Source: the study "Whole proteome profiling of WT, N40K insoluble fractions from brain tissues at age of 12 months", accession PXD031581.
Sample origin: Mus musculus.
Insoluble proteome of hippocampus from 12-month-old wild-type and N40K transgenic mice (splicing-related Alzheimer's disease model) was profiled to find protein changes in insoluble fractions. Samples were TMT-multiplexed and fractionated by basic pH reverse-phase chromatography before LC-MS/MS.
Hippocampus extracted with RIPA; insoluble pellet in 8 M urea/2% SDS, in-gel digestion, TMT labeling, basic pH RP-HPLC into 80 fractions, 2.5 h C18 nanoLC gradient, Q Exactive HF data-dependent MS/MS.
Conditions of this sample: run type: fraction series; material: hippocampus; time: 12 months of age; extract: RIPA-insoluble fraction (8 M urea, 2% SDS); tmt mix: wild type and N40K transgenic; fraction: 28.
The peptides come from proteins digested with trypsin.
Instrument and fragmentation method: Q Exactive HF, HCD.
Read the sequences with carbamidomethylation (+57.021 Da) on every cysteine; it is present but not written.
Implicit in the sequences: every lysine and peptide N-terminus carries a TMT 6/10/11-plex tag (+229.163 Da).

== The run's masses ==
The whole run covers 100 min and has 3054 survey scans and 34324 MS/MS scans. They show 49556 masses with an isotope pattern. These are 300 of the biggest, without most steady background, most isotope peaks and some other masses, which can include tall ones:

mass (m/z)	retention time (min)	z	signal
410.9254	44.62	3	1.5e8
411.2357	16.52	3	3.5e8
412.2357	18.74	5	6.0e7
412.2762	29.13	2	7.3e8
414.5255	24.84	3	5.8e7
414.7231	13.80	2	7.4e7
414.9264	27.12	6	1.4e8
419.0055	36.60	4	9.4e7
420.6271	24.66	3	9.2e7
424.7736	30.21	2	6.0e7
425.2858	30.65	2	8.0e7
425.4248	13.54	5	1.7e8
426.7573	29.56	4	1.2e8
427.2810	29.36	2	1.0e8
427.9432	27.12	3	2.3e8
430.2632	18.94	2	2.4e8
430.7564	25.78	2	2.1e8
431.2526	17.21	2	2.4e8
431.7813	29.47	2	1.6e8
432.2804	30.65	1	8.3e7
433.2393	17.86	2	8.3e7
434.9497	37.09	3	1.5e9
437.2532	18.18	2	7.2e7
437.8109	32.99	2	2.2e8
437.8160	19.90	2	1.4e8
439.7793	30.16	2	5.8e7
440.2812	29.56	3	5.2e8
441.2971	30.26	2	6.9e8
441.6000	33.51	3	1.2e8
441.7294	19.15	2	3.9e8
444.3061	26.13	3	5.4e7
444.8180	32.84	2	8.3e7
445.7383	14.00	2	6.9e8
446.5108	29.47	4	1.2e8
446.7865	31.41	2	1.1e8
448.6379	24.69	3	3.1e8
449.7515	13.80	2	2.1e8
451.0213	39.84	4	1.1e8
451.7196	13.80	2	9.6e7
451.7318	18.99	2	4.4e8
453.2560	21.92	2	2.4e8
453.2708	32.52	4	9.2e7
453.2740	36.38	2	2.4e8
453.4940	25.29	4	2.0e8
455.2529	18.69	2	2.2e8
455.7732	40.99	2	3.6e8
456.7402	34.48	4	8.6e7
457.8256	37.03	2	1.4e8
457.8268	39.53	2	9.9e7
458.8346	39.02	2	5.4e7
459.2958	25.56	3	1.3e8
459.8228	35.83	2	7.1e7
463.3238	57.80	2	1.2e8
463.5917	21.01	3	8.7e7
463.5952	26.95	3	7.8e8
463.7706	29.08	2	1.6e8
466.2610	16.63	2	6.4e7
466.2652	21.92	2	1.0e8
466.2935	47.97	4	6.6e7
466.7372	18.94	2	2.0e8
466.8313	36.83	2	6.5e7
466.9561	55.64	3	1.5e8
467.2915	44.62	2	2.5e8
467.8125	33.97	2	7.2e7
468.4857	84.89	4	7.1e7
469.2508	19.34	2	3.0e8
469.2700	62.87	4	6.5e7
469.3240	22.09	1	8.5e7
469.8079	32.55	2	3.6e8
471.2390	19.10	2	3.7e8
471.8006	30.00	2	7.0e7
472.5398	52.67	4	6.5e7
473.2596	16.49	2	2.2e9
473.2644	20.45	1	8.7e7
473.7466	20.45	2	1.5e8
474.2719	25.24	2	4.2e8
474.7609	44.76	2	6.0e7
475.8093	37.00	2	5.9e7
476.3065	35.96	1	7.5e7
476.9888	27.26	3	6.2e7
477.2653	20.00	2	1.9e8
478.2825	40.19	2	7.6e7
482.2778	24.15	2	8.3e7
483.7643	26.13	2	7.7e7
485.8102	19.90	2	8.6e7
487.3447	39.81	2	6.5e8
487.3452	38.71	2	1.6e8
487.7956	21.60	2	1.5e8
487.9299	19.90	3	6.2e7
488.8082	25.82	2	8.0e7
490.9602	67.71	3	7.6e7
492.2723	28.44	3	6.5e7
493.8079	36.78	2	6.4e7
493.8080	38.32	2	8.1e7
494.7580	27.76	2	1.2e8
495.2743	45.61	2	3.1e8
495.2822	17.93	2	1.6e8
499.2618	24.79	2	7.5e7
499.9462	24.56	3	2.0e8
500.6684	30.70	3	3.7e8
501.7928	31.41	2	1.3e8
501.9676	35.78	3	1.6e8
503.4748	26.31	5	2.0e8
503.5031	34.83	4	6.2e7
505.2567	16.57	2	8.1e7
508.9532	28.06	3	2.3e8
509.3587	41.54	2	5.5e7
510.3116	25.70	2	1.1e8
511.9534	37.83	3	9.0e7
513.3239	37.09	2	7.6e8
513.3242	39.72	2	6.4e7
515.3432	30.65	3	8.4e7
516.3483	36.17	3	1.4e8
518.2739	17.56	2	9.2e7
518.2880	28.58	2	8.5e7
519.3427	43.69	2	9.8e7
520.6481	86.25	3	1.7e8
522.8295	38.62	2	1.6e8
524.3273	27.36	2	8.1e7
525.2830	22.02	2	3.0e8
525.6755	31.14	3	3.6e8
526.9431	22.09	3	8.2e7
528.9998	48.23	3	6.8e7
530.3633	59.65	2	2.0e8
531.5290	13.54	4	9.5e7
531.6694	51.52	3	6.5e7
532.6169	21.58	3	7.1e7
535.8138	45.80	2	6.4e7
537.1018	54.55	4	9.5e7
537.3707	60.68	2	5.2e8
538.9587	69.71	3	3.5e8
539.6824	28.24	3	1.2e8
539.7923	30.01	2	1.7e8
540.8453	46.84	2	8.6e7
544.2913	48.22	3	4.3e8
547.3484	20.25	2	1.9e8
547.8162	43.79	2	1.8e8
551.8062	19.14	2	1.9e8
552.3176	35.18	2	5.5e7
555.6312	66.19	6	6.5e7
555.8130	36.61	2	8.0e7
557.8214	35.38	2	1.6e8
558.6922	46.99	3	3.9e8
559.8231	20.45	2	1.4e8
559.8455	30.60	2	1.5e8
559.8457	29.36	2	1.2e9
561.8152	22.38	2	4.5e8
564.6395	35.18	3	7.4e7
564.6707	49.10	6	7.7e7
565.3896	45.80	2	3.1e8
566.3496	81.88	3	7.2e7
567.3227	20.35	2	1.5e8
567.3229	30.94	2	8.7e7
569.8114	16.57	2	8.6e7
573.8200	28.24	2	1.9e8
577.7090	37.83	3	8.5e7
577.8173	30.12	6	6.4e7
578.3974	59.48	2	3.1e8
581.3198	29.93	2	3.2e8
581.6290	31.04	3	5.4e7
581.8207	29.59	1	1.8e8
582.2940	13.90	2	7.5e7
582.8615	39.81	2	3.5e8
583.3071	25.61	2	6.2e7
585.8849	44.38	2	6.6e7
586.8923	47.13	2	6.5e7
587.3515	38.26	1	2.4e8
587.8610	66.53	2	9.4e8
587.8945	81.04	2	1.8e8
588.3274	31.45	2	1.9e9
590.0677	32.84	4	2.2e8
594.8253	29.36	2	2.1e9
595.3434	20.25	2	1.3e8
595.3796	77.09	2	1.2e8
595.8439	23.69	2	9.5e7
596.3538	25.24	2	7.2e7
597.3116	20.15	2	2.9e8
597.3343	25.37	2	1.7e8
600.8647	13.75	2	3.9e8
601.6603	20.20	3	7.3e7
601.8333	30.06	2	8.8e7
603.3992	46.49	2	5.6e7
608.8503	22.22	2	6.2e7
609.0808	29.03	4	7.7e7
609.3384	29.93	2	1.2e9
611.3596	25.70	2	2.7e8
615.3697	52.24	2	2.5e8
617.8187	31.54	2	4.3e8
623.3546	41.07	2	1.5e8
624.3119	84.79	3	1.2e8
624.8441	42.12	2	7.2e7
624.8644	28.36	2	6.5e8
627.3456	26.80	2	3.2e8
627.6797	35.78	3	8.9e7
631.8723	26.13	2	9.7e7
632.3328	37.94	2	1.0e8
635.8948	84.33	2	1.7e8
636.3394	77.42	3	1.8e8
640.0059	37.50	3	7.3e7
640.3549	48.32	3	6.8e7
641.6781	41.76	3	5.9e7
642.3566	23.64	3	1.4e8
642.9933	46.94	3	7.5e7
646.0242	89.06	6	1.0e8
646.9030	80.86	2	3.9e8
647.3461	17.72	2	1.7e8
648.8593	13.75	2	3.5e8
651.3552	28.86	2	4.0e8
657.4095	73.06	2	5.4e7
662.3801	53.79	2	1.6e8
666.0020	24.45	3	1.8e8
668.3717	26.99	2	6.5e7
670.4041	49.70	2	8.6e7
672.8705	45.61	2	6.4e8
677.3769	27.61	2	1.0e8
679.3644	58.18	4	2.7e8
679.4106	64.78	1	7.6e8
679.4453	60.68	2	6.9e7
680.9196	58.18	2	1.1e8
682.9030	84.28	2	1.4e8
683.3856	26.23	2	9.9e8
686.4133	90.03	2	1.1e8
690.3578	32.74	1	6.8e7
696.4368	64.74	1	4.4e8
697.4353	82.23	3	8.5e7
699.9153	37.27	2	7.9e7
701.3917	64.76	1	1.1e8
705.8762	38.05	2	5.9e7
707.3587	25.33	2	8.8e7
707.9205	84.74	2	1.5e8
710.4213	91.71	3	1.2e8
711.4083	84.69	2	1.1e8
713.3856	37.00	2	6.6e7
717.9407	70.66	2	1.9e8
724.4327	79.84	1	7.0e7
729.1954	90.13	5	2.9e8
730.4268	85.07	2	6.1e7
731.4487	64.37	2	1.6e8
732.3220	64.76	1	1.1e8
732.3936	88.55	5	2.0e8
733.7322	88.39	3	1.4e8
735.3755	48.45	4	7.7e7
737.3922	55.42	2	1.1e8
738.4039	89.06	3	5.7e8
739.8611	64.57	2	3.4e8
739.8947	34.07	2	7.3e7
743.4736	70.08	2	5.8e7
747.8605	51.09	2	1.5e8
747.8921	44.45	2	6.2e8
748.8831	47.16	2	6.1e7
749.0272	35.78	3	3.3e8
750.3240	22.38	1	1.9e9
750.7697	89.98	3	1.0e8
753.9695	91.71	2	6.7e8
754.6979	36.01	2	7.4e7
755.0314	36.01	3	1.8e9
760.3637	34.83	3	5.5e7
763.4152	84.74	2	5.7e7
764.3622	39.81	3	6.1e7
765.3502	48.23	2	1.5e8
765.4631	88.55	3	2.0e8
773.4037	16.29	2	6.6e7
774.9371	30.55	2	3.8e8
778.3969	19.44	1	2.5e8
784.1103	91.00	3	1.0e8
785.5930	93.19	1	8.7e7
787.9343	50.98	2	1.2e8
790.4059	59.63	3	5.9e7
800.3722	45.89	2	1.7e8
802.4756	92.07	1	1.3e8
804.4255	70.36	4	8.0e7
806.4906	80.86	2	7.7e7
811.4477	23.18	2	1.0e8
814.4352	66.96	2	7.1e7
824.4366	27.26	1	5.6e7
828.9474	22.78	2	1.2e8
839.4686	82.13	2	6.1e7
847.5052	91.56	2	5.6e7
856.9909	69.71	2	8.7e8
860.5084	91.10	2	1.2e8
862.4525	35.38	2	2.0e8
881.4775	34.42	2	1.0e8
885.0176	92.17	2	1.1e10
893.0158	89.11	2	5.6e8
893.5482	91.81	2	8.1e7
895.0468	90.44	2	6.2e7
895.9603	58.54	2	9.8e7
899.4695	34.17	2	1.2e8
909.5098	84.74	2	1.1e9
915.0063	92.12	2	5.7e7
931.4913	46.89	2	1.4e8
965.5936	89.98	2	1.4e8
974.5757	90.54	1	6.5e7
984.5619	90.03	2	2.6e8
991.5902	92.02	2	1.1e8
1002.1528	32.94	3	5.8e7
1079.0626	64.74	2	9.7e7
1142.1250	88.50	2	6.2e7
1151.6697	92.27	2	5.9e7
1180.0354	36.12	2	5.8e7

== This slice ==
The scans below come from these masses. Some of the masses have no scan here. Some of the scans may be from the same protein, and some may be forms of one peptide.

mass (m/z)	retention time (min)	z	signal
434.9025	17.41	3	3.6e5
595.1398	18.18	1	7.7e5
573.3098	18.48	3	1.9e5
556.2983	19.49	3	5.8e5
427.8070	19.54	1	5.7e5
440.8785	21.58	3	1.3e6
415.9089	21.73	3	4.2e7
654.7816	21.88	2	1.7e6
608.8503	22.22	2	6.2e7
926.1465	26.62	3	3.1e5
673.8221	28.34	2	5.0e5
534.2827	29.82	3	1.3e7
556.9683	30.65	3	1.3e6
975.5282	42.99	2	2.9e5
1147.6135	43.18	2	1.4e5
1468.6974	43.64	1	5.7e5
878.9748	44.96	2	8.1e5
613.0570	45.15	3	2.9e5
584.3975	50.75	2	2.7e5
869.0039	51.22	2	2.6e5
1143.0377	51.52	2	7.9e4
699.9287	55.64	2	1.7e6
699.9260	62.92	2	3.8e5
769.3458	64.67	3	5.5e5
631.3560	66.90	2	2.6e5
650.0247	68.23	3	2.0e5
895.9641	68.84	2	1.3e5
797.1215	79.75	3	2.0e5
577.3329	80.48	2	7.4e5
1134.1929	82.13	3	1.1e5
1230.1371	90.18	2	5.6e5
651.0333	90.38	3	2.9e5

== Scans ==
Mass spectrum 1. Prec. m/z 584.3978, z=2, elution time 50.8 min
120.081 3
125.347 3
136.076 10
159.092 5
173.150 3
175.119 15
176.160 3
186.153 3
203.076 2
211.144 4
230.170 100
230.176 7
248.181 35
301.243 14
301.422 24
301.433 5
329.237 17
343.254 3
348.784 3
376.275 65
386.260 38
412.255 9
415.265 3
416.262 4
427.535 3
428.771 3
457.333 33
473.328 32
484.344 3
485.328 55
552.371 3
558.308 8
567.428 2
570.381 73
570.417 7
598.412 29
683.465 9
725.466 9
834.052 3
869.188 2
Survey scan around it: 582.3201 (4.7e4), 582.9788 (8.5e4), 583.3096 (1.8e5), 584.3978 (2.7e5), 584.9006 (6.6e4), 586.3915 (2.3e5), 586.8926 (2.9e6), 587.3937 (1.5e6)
Plausible peptides: {"VGVIPPK": 0.99}
Source protein: Ubiquitin carboxyl-terminal hydrolase 12 (Usp12, Q9D9M2) (or a close relative)
Peak assignments: 211.144 (int. IP), 230.170 (whole tag), 301.243 (a1), 329.237 (b1), 376.275 (y1), 386.260 (b2), 457.333 (a3), 473.328 (y2), 485.328 (b3), 552.371 (y3-H2O), 570.381 (y3), 570.417 (a4), 598.412 (b4), 683.465 (y4)

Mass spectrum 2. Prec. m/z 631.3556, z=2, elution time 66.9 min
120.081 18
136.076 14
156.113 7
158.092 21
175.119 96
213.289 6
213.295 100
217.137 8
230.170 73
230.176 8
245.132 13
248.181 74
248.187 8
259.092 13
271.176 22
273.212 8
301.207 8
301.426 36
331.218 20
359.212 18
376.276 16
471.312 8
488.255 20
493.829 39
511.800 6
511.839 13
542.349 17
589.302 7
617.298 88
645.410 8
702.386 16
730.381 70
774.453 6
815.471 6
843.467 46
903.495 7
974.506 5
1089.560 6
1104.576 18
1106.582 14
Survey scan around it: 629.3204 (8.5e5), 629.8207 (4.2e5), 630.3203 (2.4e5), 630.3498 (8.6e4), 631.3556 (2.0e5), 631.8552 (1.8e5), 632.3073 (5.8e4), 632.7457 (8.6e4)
Plausible peptides: {"EEEILMLR": 0.99}
Source protein: Centrosome-associated protein CEP250 (Cep250, Q60952)
Peak assignments: 158.092 (y1-NH3), 175.119 (y1), 217.137 (int. LM-CO), 230.170 (whole tag), 245.132 (int. LM), 259.092 (int. EE), 271.176 (y2-NH3), 331.218 (a1), 359.212 (b1), 488.255 (b2), 589.302 (a3), 617.298 (b3), 645.410 (y5), 702.386 (a4), 730.381 (b4), 774.453 (y6), 815.471 (a5), 843.467 (b5), 903.495 (y7), 974.506 (b6)

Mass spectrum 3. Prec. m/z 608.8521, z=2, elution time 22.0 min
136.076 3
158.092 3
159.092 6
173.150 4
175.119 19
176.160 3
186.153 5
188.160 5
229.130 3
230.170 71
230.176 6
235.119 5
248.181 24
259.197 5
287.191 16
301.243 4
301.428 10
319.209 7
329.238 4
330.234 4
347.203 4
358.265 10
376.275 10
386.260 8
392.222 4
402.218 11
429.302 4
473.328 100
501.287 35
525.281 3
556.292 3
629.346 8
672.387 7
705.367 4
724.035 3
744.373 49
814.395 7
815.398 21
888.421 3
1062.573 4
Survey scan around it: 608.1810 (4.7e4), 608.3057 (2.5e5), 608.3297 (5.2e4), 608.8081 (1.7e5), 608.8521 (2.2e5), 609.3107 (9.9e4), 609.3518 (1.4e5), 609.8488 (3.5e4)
Plausible peptides: {"GVDQDPK": 0.99}
Source protein: Cadherin-13 (Cdh13, Q9WTR5)
Peak assignments: 230.170 (whole tag), 259.197 (a1), 287.191 (b1), 358.265 (a2), 376.275 (y1), 386.260 (b2), 473.328 (y2), 501.287 (b3), 629.346 (b4), 744.373 (b5)

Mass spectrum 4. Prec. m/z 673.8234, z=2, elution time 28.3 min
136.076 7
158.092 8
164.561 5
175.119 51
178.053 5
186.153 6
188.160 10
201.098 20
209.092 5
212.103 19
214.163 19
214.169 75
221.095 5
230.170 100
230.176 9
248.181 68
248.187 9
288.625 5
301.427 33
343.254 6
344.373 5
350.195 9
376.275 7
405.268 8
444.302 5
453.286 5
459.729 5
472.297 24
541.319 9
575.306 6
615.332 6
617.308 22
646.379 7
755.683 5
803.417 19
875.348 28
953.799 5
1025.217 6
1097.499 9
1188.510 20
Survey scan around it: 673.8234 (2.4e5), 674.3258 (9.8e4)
Plausible peptides: none found

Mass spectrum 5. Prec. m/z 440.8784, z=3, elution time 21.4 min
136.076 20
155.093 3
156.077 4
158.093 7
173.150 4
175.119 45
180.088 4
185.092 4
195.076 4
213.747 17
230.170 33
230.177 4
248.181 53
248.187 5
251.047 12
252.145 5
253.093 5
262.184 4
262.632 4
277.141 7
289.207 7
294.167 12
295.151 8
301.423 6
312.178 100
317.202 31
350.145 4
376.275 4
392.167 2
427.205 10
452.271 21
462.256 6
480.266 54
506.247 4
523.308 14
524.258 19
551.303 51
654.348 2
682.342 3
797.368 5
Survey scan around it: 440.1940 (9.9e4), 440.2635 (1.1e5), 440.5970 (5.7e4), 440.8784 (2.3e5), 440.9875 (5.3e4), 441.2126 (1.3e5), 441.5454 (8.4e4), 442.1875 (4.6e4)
Plausible peptides: {"SYAMDPDHR": 0.99}
Source protein: AP-3 complex subunit beta-1 (Ap3b1, Q9Z1T1)
Peak assignments: 136.076 (Imm-Y), 158.093 (y1-NH3), 175.119 (y1), 230.170 (whole tag), 253.093 (int. DH), 262.632 (y4(2+)), 289.207 (a1), 294.167 (y2-H2O), 295.151 (y2-NH3), 312.178 (y2), 317.202 (b1), 350.145 (int. PDH), 427.205 (y3), 452.271 (a2), 462.256 (b2-H2O), 480.266 (b2), 506.247 (y4-H2O), 523.308 (a3), 524.258 (y4), 551.303 (b3), 654.348 (a4), 682.342 (b4), 797.368 (b5)

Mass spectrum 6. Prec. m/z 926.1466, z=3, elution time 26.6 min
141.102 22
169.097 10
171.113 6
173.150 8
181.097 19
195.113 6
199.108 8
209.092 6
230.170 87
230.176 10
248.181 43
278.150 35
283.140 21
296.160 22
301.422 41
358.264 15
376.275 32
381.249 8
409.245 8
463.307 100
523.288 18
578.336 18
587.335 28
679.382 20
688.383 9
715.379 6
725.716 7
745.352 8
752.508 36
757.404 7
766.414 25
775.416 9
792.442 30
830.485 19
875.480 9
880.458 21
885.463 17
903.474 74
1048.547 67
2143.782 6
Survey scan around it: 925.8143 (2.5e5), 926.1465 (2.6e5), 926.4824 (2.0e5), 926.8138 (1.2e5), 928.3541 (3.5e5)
Plausible peptides: unidentified

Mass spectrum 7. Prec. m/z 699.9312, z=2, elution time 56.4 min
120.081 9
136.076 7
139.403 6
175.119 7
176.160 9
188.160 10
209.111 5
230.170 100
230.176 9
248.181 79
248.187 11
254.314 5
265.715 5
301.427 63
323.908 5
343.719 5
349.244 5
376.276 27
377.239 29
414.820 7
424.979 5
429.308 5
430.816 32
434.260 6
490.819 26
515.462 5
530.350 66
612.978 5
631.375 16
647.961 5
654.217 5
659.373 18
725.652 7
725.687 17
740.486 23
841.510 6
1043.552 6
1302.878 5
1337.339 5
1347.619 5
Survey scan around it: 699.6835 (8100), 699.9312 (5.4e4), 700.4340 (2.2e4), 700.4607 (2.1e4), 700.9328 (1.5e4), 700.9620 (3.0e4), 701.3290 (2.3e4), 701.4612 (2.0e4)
Plausible peptides: {"FGPQPLPGK": 0.95}
Source protein: Serine/threonine-protein kinase Nek1 (Nek1, P51954)
Peak assignments: 120.081 (Imm-F), 230.170 (whole tag), 349.244 (a1), 376.276 (y1), 377.239 (b1), 434.260 (b2), 530.350 (y3), 631.375 (a4), 659.373 (b4), 740.486 (y5)

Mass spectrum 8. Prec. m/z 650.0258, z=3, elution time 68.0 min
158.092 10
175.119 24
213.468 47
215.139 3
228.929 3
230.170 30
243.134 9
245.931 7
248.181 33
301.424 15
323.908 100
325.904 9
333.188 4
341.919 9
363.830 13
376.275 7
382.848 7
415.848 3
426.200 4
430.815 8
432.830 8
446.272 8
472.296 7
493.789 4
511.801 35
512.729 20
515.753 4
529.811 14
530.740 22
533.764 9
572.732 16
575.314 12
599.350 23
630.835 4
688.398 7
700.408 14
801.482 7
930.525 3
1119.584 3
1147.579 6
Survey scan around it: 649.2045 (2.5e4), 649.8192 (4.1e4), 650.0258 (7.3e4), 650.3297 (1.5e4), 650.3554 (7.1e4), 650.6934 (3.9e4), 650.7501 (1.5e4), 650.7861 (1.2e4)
Plausible peptides: {"SRVESTEQ(deam)LIEIASR": 0.98}
Source protein: Laminin subunit gamma-1 (Lamc1, P02468)
Peak assignments: 158.092 (y1-NH3), 175.119 (y1), 230.170 (whole tag), 333.188 (y3), 446.272 (y4), 575.314 (y5), 630.835 (b9(2+)), 688.398 (y6), 801.482 (y7), 930.525 (y8), 1119.584 (a8), 1147.579 (b8)

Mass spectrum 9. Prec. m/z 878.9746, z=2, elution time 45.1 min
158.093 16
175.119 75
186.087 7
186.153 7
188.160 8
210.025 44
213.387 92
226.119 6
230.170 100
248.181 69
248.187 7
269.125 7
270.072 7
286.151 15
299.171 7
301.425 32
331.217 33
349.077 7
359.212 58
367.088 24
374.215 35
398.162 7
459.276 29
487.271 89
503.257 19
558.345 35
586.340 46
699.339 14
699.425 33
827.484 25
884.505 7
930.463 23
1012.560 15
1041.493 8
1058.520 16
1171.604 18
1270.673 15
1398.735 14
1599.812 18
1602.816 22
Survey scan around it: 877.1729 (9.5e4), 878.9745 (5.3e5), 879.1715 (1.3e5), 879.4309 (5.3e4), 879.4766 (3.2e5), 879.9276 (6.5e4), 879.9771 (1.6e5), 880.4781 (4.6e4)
Plausible peptides: {"EQVLQGQLEEAQR": 0.99}
Source protein: Centrosome-associated protein CEP250 (Cep250, Q60952)
Peak assignments: 158.093 (y1-NH3), 175.119 (y1), 186.087 (int. QG), 230.170 (whole tag), 286.151 (y2-NH3), 299.171 (int. LQG), 331.217 (a1), 359.212 (b1), 374.215 (y3), 459.276 (a2), 487.271 (b2), 503.257 (y4), 558.345 (a3), 586.340 (b3), 699.425 (b4), 827.484 (b5), 884.505 (b6), 930.463 (y8), 1012.560 (b7), 1041.493 (y9-NH3), 1058.520 (y9), 1171.604 (y10), 1270.673 (y11), 1398.735 (y12)

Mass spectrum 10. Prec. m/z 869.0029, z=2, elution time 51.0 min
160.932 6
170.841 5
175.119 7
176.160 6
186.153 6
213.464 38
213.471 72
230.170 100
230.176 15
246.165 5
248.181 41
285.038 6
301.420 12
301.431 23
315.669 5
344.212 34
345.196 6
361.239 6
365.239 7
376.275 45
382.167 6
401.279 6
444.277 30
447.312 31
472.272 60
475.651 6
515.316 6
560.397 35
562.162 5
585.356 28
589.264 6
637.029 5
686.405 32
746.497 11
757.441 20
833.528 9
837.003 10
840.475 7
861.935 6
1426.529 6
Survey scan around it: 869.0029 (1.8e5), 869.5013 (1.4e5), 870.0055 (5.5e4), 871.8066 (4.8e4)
Plausible peptides: {"NQLTAM(ox)SSVLAK": 0.99}
Source protein: Eukaryotic translation initiation factor 3 subunit A (Eif3a, P23116)
Peak assignments: 230.170 (whole tag), 344.212 (b1), 376.275 (y1), 444.277 (a2), 447.312 (y2), 472.272 (b2), 560.397 (y3), 585.356 (b3), 686.405 (b4), 746.497 (y5), 757.441 (b5), 833.528 (y6), 837.003 (precursor-CH4SO(2+)), 840.475 (b6-CH4SO)

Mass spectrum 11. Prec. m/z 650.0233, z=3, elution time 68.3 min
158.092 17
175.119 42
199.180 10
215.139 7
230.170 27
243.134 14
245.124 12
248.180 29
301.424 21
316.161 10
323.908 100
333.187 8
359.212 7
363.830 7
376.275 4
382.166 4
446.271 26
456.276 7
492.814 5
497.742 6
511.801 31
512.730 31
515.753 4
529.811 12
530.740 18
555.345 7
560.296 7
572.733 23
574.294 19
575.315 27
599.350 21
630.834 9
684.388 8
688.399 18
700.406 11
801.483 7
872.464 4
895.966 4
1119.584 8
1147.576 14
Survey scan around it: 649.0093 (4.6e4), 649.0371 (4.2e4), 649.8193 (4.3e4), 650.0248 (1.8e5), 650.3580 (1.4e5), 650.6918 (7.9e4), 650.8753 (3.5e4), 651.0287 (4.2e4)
Same precursor as scan 8 and at about the same time. The peaks in common include that scan's b8, b9(2+), y1, y3, y4, y5, y6 and y7.
Plausible peptides: {"SRVESTEQ(deam)LIEIASR": 0.80}
Source protein: Laminin subunit gamma-1 (Lamc1, P02468), if the peptide is right
Peak assignments: 158.092 (y1-NH3), 175.119 (y1), 230.170 (whole tag), 245.124 (y2-NH3), 316.161 (y3-NH3), 333.187 (y3), 446.271 (y4), 456.276 (b2-NH3), 555.345 (b3-NH3), 574.294 (b8(2+)), 575.315 (y5), 630.834 (b9(2+)), 684.388 (b4-NH3), 688.399 (y6), 801.483 (y7), 872.464 (b6-NH3), 1119.584 (a8), 1147.576 (b8)

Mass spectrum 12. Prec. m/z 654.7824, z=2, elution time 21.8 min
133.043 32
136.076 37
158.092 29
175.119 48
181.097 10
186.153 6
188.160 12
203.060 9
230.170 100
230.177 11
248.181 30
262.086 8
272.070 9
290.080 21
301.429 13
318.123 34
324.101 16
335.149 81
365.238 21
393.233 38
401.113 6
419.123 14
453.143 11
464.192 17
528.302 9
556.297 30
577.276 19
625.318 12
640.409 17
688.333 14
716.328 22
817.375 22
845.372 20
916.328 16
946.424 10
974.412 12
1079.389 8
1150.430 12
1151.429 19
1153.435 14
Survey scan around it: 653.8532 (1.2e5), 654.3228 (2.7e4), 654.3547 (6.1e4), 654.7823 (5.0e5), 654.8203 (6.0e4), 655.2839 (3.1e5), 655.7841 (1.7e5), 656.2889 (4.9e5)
Plausible peptides: {"YYCEECR": 0.99}
Source protein: Ubiquitin carboxyl-terminal hydrolase 12 (Usp12, Q9D9M2)
Peak assignments: 133.043 (Imm-C(cam)), 136.076 (Imm-Y), 158.092 (y1-NH3), 175.119 (y1), 230.170 (whole tag), 262.086 (int. CE-CO), 272.070 (int. CE-H2O), 290.080 (int. CE), 318.123 (y2-NH3), 324.101 (int. YC), 335.149 (y2), 365.238 (a1), 393.233 (b1), 401.113 (int. CEE-H2O), 419.123 (int. CEE), 453.143 (int. YCE), 464.192 (y3), 528.302 (a2), 556.297 (b2), 688.333 (a3), 716.328 (b3), 817.375 (a4), 845.372 (b4), 916.328 (y6), 946.424 (a5), 974.412 (b5)

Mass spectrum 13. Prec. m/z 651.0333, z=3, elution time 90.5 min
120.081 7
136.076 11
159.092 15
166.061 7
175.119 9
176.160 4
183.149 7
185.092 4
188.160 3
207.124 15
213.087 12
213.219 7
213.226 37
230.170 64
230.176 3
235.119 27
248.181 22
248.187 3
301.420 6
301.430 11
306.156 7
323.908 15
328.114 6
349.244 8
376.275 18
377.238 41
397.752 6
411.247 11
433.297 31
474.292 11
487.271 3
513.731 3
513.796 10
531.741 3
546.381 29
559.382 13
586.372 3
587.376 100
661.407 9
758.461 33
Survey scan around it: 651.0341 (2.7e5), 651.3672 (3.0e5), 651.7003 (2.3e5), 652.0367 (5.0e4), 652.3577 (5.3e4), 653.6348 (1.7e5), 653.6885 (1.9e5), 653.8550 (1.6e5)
Plausible peptides: {"FPLPHAWDPDIGK": 0.99}
Source protein: Protocadherin gamma A12 (Pcdhga12, Q91XY7)
Peak assignments: 120.081 (Imm-F), 159.092 (Imm-W), 185.092 (int. DP-CO), 207.124 (int. PH-CO), 213.087 (int. DP), 230.170 (whole tag), 235.119 (int. PH), 306.156 (int. PHA), 328.114 (int. DPD), 349.244 (a1), 376.275 (y1), 377.238 (b1), 411.247 (b5(2+)), 433.297 (y2), 474.292 (b2), 546.381 (y3), 559.382 (a3), 587.376 (b3), 661.407 (y4), 758.461 (y5)

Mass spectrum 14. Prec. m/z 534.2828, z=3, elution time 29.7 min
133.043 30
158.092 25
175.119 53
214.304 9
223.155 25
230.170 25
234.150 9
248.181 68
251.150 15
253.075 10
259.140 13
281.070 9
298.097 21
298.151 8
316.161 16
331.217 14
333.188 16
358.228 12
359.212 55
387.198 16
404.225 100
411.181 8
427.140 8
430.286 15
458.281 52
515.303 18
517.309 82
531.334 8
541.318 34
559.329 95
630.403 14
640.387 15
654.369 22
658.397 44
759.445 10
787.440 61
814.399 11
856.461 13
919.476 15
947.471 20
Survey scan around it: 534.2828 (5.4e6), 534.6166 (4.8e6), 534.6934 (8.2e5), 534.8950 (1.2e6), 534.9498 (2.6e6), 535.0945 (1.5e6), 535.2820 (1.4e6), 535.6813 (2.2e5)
Plausible peptides: {"EVTVECHIAGTR": 0.99}
Source protein: Sodium/potassium-transporting ATPase subunit beta-3 (Atp1b3, P97370)
Peak assignments: 133.043 (Imm-C(cam)), 158.092 (y1-NH3), 175.119 (y1), 223.155 (int. HI-CO), 230.170 (whole tag), 251.150 (int. HI), 259.140 (y2-NH3), 298.097 (int. CH), 316.161 (y3-NH3), 331.217 (a1), 333.188 (y3), 359.212 (b1), 387.198 (y4-NH3), 404.225 (y4), 411.181 (int. CHI), 427.140 (int. ECH), 430.286 (a2), 458.281 (b2), 517.309 (y5), 531.334 (a3), 541.318 (b3-H2O), 559.329 (b3), 630.403 (a4), 640.387 (b4-H2O), 654.369 (y6), 658.397 (b4), 759.445 (a5), 787.440 (b5), 814.399 (y7), 919.476 (a6), 947.471 (b6)

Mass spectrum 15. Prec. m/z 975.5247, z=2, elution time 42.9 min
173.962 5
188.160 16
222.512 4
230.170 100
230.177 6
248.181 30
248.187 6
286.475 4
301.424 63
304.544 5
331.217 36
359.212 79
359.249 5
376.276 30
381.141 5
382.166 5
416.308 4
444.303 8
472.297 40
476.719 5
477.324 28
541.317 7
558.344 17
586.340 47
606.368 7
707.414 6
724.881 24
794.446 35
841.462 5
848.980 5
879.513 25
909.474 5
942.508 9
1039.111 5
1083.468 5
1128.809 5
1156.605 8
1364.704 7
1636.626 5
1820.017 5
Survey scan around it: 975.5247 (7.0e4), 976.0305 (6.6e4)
Plausible peptides: {"EINPSATVDSTETK": 0.99}
Source protein: Serine/threonine-protein kinase Nek1 (Nek1, P51954)
Peak assignments: 230.170 (whole tag), 331.217 (a1), 359.212 (b1), 359.249 (y1-NH3), 376.276 (y1), 444.303 (a2), 472.297 (b2), 477.324 (y2), 558.344 (a3), 586.340 (b3), 606.368 (y3), 707.414 (y4), 794.446 (y5), 841.462 (b6), 909.474 (y6), 942.508 (b7), 1156.605 (b9), 1364.704 (y11)

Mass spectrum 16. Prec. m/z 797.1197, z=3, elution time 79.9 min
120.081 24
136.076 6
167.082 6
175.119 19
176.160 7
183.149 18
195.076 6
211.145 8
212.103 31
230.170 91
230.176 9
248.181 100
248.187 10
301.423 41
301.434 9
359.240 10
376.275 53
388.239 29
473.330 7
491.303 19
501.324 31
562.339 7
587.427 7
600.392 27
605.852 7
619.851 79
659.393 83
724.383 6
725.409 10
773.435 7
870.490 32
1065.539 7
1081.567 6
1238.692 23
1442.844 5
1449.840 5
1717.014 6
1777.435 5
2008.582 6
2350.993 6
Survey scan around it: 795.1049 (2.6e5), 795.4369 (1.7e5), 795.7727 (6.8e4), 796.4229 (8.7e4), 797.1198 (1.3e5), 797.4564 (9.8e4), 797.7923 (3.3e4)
Plausible peptides: {"KEGFFGNPLAPNPADK": 0.99}
Source protein: Laminin subunit gamma-1 (Lamc1, P02468)
Peak assignments: 120.081 (Imm-F), 230.170 (whole tag), 376.275 (y1), 491.303 (y2), 562.339 (y3), 587.427 (b1), 619.851 (b7(2+)), 659.393 (y4), 773.435 (y5), 870.490 (y6), 1238.692 (b7)

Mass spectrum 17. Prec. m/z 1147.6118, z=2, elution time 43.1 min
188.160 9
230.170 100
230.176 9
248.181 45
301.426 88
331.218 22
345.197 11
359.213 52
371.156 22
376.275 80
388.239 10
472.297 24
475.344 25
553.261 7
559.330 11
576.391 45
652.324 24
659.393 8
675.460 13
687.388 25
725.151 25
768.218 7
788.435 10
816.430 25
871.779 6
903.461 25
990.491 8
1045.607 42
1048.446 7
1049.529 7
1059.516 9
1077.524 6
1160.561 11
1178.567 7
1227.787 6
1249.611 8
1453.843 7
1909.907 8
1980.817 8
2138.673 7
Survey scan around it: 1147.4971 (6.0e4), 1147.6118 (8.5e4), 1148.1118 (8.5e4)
Plausible peptides: {"ELSQESSSTAPGSEVTVK": 0.99}
Source protein: Nuclear receptor coactivator 2 (Ncoa2, Q61026)
Peak assignments: 230.170 (whole tag), 331.218 (a1), 359.213 (b1), 371.156 (int. PGSE), 376.275 (y1), 472.297 (b2), 475.344 (y2), 559.330 (b3), 576.391 (y3), 659.393 (a4), 675.460 (y4), 687.388 (b4), 788.435 (a5), 816.430 (b5), 903.461 (b6), 990.491 (b7), 1045.607 (y8), 1049.529 (a8), 1059.516 (b8-H2O), 1077.524 (b8), 1160.561 (b9-H2O), 1178.567 (b9), 1249.611 (b10)

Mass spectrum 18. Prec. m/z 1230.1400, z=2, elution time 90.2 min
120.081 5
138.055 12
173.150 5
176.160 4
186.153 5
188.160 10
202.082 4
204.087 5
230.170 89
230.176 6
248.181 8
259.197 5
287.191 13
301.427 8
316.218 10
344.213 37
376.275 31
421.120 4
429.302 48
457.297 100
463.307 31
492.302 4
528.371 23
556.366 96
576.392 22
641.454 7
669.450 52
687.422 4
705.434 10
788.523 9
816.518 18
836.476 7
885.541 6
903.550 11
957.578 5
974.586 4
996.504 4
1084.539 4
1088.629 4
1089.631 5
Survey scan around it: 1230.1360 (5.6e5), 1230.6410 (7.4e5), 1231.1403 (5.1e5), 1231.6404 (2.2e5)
Plausible peptides: {"GGLVLFSANSNSSCMELSK": 0.99}
Source protein: Phosphoribosyl pyrophosphate synthase-associated protein 2 (Prpsap2, Q8R574)
Peak assignments: 120.081 (Imm-F), 202.082 (int. NS), 230.170 (whole tag), 259.197 (a1), 287.191 (b1), 316.218 (a2), 344.213 (b2), 376.275 (y1), 421.120 (int. CME), 429.302 (a3), 457.297 (b3), 463.307 (y2), 528.371 (a4), 556.366 (b4), 576.392 (y3), 641.454 (a5), 669.450 (b5), 687.422 (y4-H2O), 705.434 (y4), 788.523 (a6), 816.518 (b6), 836.476 (y5), 885.541 (b7-H2O), 903.550 (b7), 974.586 (b8), 996.504 (y6), 1088.629 (b9), 1089.631 (b9+i)

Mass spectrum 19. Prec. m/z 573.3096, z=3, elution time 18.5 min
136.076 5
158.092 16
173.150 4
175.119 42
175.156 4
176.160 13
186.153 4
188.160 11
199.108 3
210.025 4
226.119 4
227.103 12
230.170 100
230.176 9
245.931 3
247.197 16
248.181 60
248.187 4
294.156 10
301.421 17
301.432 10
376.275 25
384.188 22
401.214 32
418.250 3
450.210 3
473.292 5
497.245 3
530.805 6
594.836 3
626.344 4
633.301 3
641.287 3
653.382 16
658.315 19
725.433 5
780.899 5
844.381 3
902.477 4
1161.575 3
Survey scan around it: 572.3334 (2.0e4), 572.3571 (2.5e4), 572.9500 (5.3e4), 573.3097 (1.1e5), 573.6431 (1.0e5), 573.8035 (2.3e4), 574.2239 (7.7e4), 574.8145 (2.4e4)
Plausible peptides: {"GKETADQEPER": 0.99}
Source protein: Probable ATP-dependent RNA helicase DDX27 (Ddx27, Q921N6)
Peak assignments: 158.092 (y1-NH3), 175.119 (y1), 230.170 (whole tag), 384.188 (y3-NH3), 401.214 (y3), 473.292 (b5(2+)), 530.805 (b6(2+)), 594.836 (b7(2+)), 641.287 (y5-NH3), 658.315 (y5), 844.381 (y7)

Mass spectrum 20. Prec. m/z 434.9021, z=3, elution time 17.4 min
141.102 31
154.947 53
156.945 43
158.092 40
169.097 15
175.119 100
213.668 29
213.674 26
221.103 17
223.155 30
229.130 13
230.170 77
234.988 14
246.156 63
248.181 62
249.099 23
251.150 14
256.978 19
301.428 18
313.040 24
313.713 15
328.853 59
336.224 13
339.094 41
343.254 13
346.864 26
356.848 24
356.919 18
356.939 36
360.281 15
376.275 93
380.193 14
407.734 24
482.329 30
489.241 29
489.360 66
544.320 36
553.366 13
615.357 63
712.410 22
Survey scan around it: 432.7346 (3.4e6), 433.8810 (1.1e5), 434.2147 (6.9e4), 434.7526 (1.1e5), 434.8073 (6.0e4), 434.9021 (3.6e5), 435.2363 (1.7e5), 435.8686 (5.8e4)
Plausible peptides: {"LRAEDNEAR": 0.99}
Source protein: Serine/threonine-protein kinase Nek1 (Nek1, P51954)
Peak assignments: 158.092 (y1-NH3), 175.119 (y1), 229.130 (y2-NH3), 230.170 (whole tag), 246.156 (y2), 343.254 (b1), 407.734 (b5(2+)), 482.329 (b2-NH3), 489.241 (y4), 553.366 (b3-NH3)

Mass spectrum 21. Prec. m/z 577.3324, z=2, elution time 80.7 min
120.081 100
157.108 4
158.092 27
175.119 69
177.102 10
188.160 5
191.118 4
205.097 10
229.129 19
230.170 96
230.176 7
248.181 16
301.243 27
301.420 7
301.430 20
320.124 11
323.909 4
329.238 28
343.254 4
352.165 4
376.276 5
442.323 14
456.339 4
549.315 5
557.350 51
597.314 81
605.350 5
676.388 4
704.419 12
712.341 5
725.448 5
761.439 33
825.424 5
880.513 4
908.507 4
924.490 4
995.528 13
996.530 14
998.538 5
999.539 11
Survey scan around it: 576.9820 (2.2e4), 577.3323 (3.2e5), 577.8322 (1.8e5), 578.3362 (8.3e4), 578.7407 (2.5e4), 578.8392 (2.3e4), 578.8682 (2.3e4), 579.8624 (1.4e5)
Plausible peptides: {"VIDFGFAR": 0.99}
Source protein: Ribosomal protein S6 kinase alpha-5 (Rps6ka5, Q8C050)
Peak assignments: 120.081 (Imm-F), 157.108 (y1-H2O), 158.092 (y1-NH3), 175.119 (y1), 177.102 (int. FG-CO), 205.097 (int. FG), 229.129 (y2-NH3), 230.170 (whole tag), 301.243 (a1), 320.124 (int. DFG), 329.238 (b1), 352.165 (int. FGF), 442.323 (b2), 557.350 (b3), 597.314 (y5), 704.419 (b4), 712.341 (y6), 761.439 (b5), 825.424 (y7), 880.513 (a6), 908.507 (b6)

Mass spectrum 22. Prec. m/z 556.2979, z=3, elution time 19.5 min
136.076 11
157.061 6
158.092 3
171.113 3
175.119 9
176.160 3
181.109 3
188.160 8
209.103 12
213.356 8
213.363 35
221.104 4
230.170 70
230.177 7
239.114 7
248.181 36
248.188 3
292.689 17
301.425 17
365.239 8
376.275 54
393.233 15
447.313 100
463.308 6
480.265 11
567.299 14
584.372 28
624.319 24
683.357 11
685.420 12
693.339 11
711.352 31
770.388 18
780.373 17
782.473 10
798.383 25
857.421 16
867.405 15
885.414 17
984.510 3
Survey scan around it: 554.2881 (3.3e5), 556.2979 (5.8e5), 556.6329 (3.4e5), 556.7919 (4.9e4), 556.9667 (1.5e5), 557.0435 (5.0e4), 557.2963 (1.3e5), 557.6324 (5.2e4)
Plausible peptides: {"YSSGSSSPTHAK": 0.99}
Source protein: Claudin-11 (Cldn11, Q60771)
Peak assignments: 136.076 (Imm-Y), 181.109 (int. HA-CO), 209.103 (int. HA), 221.104 (int. TH-H2O), 230.170 (whole tag), 239.114 (int. TH), 292.689 (y3(2+)), 365.239 (a1), 376.275 (y1), 393.233 (b1), 447.313 (y2), 480.265 (b2), 567.299 (b3), 584.372 (y3), 624.319 (b4), 683.357 (a5), 685.420 (y4), 693.339 (b5-H2O), 711.352 (b5), 770.388 (a6), 780.373 (b6-H2O), 782.473 (y5), 798.383 (b6), 857.421 (a7), 867.405 (b7-H2O), 885.414 (b7)

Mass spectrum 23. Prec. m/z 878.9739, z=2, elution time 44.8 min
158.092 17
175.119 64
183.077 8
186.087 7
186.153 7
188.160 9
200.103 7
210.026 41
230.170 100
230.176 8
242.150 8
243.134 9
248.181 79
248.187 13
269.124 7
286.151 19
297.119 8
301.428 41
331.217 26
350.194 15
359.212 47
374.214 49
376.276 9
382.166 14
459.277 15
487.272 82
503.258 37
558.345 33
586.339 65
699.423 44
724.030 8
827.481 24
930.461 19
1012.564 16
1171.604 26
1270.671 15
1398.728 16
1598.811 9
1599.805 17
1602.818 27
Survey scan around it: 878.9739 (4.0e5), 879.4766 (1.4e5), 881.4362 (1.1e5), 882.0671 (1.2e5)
The same precursor as scan 9 and at about the same time. Shared peaks include that scan's b7, y1, y3, y4, y8, y10, y11 and y12.
Plausible peptides: {"EQVLQGQLEEAQR": 0.99}
Source protein: Centrosome-associated protein CEP250 (Cep250, Q60952)
Peak assignments: 158.092 (y1-NH3), 175.119 (y1), 186.087 (int. QG), 200.103 (int. AQ), 230.170 (whole tag), 242.150 (int. LQ), 243.134 (int. LE), 286.151 (y2-NH3), 331.217 (a1), 359.212 (b1), 374.214 (y3), 459.277 (a2), 487.272 (b2), 503.258 (y4), 558.345 (a3), 586.339 (b3), 699.423 (b4), 827.481 (b5), 930.461 (y8), 1012.564 (b7), 1171.604 (y10), 1270.671 (y11), 1398.728 (y12)

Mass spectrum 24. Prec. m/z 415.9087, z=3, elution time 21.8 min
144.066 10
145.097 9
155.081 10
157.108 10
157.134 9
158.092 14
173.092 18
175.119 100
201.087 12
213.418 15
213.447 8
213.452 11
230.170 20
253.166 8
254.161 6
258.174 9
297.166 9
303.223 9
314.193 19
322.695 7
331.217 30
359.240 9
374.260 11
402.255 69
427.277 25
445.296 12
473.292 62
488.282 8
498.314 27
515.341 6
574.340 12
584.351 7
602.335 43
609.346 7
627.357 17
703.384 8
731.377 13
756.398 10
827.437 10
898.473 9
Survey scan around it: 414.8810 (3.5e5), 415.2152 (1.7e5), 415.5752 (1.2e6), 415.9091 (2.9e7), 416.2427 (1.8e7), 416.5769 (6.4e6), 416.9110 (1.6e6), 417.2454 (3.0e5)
Plausible peptides: {"TAAEEALRR": 0.99}
Source protein: Laminin subunit gamma-1 (Lamc1, P02468)
Peak assignments: 157.108 (y1-H2O), 158.092 (y1-NH3), 173.092 (int. AE-CO), 175.119 (y1), 201.087 (int. AE), 230.170 (whole tag), 258.174 (y4(2+)), 303.223 (a1), 314.193 (y2-NH3), 322.695 (y5(2+)), 331.217 (b1), 374.260 (a2), 402.255 (b2), 427.277 (y3-NH3), 445.296 (a3), 473.292 (b3), 498.314 (y4-NH3), 515.341 (y4), 574.340 (a4), 602.335 (b4), 627.357 (y5-NH3), 703.384 (a5), 731.377 (b5), 756.398 (y6-NH3), 827.437 (y7-NH3), 898.473 (y8-NH3)

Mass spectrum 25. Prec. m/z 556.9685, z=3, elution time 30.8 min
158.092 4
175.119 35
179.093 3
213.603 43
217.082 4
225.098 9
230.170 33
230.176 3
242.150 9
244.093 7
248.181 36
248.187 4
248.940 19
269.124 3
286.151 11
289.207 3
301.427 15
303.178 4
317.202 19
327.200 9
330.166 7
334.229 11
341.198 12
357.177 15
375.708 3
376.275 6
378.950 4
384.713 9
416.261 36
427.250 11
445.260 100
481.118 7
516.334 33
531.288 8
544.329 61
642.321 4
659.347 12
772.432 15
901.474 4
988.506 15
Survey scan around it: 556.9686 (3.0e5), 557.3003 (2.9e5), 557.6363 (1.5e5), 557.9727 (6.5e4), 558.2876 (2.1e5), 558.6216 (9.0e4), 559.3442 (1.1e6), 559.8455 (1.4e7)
Plausible peptides: {"SQVHSELQDLQR": 0.99}
Source protein: Centrosome-associated protein CEP250 (Cep250, Q60952)
Peak assignments: 158.092 (y1-NH3), 175.119 (y1), 217.082 (int. SE), 225.098 (int. HS), 230.170 (whole tag), 242.150 (int. LQ), 244.093 (int. QD), 286.151 (y2-NH3), 289.207 (a1), 303.178 (y2), 317.202 (b1), 330.166 (int. SEL), 341.198 (b4(2+)), 357.177 (int. LQD), 375.708 (b5-H2O(2+)), 384.713 (b5(2+)), 416.261 (y3), 427.250 (b2-H2O), 445.260 (b2), 516.334 (a3), 531.288 (y4), 544.329 (b3), 642.321 (y5-NH3), 659.347 (y5), 772.432 (y6), 901.474 (y7), 988.506 (y8)

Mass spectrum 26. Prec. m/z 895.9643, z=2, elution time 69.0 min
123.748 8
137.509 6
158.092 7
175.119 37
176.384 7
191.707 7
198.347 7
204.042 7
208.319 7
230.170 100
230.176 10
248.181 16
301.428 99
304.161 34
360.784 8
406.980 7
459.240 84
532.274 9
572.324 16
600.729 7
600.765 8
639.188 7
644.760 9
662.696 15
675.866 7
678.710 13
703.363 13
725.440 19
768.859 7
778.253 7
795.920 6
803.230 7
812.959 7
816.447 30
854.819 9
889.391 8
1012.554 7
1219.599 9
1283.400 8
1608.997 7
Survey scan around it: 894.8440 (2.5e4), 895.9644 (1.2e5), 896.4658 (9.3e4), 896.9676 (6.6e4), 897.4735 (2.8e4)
Plausible peptides: {"NDIMLVQSEVEER": 0.99}
Source protein: Protocadherin 17 (Pcdh17, Q5HZI5)
Peak assignments: 158.092 (y1-NH3), 175.119 (y1), 230.170 (whole tag), 304.161 (y2), 459.240 (b2), 532.274 (y4), 572.324 (b3), 703.363 (b4), 816.447 (b5), 1219.599 (y10)

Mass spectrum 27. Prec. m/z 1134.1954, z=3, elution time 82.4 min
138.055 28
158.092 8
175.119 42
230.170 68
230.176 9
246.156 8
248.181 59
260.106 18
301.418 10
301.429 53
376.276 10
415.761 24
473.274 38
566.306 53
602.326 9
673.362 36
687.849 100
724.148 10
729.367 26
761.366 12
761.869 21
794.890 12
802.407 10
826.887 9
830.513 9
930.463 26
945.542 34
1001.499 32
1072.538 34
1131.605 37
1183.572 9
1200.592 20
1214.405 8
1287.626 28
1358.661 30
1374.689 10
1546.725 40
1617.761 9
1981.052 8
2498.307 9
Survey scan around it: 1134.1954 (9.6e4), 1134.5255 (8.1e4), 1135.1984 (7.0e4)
Plausible peptides: {"KQDDADQDM(ox)MMAGMASQAAQEAELNAR": 0.95}
Source protein: Laminin subunit gamma-1 (Lamc1, P02468)
Peak assignments: 158.092 (y1-NH3), 175.119 (y1), 230.170 (whole tag), 246.156 (y2), 260.106 (int. MAG), 415.761 (b3(2+)), 566.306 (b6(2+)), 602.326 (y5), 673.362 (y6), 687.849 (b8(2+)), 761.366 (b9(2+)), 761.869 (b9(2+)+i), 802.407 (y7), 826.887 (b10(2+)), 830.513 (b3), 930.463 (y8), 945.542 (b4), 1001.499 (y9), 1072.538 (y10), 1131.605 (b6), 1183.572 (y11-NH3), 1200.592 (y11), 1287.626 (y12), 1358.661 (y13), 1374.689 (b8), 1546.725 (y15), 1617.761 (y16)

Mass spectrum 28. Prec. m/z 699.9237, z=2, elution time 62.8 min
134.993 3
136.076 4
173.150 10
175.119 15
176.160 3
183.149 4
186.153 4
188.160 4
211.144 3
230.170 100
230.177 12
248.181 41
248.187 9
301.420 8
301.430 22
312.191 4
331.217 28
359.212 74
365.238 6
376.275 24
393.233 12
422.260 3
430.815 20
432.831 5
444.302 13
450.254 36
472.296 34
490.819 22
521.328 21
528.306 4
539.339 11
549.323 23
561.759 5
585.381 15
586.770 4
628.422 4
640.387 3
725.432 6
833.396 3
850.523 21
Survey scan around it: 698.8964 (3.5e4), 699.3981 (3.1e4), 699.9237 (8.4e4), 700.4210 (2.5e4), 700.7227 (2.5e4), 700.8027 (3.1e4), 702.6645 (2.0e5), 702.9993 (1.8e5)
Plausible peptides: {"YGVPLTYK": 0.99}
Source protein: Serine/threonine-protein kinase Nek1 (Nek1, P51954)
Peak assignments: 136.076 (Imm-Y), 230.170 (whole tag), 312.191 (int. PLT), 365.238 (a1), 376.275 (y1), 393.233 (b1), 422.260 (a2), 450.254 (b2), 521.328 (a3), 539.339 (y2), 549.323 (b3), 640.387 (y3), 850.523 (y5)

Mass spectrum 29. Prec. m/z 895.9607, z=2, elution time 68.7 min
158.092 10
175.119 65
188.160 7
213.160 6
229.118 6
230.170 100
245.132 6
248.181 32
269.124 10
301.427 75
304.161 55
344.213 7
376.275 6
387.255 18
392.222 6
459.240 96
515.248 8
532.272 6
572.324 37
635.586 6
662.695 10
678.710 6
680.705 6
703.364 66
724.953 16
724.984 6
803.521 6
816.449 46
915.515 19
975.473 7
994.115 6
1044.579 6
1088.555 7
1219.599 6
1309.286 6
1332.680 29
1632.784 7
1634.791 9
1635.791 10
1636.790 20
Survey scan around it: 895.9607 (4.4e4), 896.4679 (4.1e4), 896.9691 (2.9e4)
The same precursor as scan 26 and at about the same time. Recurring here: that scan's b2, b3, b4, b5, y1, y2, y4 and y10.
Plausible peptides: {"NDIMLVQSEVEER": 0.99}
Source protein: Protocadherin 17 (Pcdh17, Q5HZI5)
Peak assignments: 158.092 (y1-NH3), 175.119 (y1), 213.160 (int. LV), 229.118 (int. DI), 230.170 (whole tag), 245.132 (int. IM), 304.161 (y2), 344.213 (b1), 459.240 (b2), 515.248 (y4-NH3), 532.272 (y4), 572.324 (b3), 703.364 (b4), 816.449 (b5), 915.515 (b6), 975.473 (y8), 1088.555 (y9), 1219.599 (y10), 1332.680 (y11)

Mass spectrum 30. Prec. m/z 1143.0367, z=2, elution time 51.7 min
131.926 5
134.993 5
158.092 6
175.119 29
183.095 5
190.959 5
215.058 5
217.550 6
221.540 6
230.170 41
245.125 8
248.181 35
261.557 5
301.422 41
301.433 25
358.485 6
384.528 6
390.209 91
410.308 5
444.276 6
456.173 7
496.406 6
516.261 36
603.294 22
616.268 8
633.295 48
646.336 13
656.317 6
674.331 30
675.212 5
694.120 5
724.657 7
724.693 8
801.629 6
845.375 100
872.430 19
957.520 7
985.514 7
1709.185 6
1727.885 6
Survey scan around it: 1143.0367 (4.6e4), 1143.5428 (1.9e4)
Plausible peptides: {"GGGDSAPTLWGPDPDQN(deam)GASR": 0.90}
Source protein: Centrosome-associated protein CEP250 (Cep250, Q60952)
Peak assignments: 158.092 (y1-NH3), 175.119 (y1), 230.170 (whole tag), 245.125 (y2-NH3), 390.209 (y4), 456.173 (int. DPDQ), 516.261 (b4), 603.294 (b5), 616.268 (y6-NH3), 633.295 (y6), 646.336 (a6), 656.317 (b6-H2O), 674.331 (b6), 845.375 (y8), 872.430 (b8), 957.520 (a9), 985.514 (b9)

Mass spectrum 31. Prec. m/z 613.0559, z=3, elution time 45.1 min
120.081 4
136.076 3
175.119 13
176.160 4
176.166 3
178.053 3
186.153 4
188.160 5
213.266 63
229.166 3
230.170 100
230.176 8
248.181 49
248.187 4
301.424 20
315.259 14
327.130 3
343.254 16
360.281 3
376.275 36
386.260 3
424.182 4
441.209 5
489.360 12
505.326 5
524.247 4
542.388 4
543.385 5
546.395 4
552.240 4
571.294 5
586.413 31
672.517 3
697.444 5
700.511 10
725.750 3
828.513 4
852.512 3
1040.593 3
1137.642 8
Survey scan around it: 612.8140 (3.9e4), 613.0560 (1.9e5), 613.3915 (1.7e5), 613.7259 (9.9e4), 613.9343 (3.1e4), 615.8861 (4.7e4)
Plausible peptides: {"LKPPDNQPLK": 0.99}
Source protein: Ribosomal protein S6 kinase alpha-5 (Rps6ka5, Q8C050)
Peak assignments: 230.170 (whole tag), 315.259 (a1), 327.130 (int. PDN), 343.254 (b1), 376.275 (y1), 424.182 (int. PPDN), 489.360 (y2), 505.326 (b5(2+)), 552.240 (int. PPDNQ), 586.413 (y3), 672.517 (a2), 697.444 (y4-NH3), 700.511 (b2), 828.513 (y5), 1040.593 (y7), 1137.642 (y8)

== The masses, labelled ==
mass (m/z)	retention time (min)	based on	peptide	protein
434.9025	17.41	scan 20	LRAEDNEAR	Nek1
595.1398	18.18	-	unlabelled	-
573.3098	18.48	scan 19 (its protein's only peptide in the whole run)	GKETADQEPER	Ddx27 (rests on one peptide)
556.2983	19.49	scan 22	YSSGSSSPTHAK	Cldn11
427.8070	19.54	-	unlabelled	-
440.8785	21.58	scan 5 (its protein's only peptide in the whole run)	SYAMDPDHR	Ap3b1 (rests on one peptide)
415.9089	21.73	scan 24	TAAEEALRR	Lamc1
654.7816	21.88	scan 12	YYCEECR	Usp12
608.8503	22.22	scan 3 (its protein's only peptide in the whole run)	GVDQDPK	Cdh13 (rests on one peptide)
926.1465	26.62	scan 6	unlabelled	-
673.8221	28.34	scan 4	unlabelled	-
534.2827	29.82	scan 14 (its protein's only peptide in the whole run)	EVTVECHIAGTR	Atp1b3 (rests on one peptide)
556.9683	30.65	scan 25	SQVHSELQDLQR	Cep250
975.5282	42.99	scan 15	EINPSATVDSTETK	Nek1
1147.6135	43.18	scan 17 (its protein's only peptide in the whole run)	ELSQESSSTAPGSEVTVK	Ncoa2 (rests on one peptide)
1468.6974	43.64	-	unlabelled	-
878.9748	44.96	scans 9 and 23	EQVLQGQLEEAQR	Cep250
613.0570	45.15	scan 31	LKPPDNQPLK	Rps6ka5
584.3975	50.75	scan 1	VGVIPPK	Usp12 (or a close relative)
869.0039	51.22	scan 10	NQLTAM(ox)SSVLAK	Eif3a
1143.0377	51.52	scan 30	GGGDSAPTLWGPDPDQN(deam)GASR	Cep250
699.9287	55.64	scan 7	FGPQPLPGK	Nek1
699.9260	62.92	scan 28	YGVPLTYK	Nek1
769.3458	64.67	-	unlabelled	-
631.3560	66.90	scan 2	EEEILMLR	Cep250
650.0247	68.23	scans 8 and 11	SRVESTEQ(deam)LIEIASR	Lamc1
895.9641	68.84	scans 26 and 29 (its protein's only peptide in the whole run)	NDIMLVQSEVEER	Pcdh17 (rests on one peptide)
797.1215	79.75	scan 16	KEGFFGNPLAPNPADK	Lamc1
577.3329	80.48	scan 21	VIDFGFAR	Rps6ka5
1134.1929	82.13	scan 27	KQDDADQDM(ox)MMAGMASQAAQEAELNAR	Lamc1
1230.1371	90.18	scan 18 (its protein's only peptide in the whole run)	GGLVLFSANSNSSCMELSK	Prpsap2 (rests on one peptide)
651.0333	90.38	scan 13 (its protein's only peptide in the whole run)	FPLPHAWDPDIGK	Pcdhga12 (rests on one peptide)

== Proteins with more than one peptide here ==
- Scans 1 and 12: 2 peptides of Ubiquitin carboxyl-terminal hydrolase 12 (Usp12, Q9D9M2). These scans cover residues 98-104 and 231-237 of its 370 residues. 1 of the peptides could also come from a close relative.
- Scans 2, 9, 23, 25 and 30: 4 peptides of Centrosome-associated protein CEP250 (Cep250, Q60952). These scans cover residues 1197-1217, 1273-1284, 1790-1802 and 2092-2099 of its 2414 residues.
- Scans 7, 15, 20 and 28: 4 peptides of Serine/threonine-protein kinase Nek1 (Nek1, P51954). These scans cover residues 283-291, 315-322, 455-463 and 811-824 of its 1203 residues.
- Scans 8, 16, 24 and 27: 4 peptides of Laminin subunit gamma-1 (Lamc1, P02468). These scans cover residues 863-878, 1134-1148, 1380-1388 and 1476-1502 of its 1607 residues. Scan 11 may belong here too.
- Scans 21 and 31: 2 peptides of Ribosomal protein S6 kinase alpha-5 (Rps6ka5, Q8C050). These scans cover residues 627-644 of its 863 residues.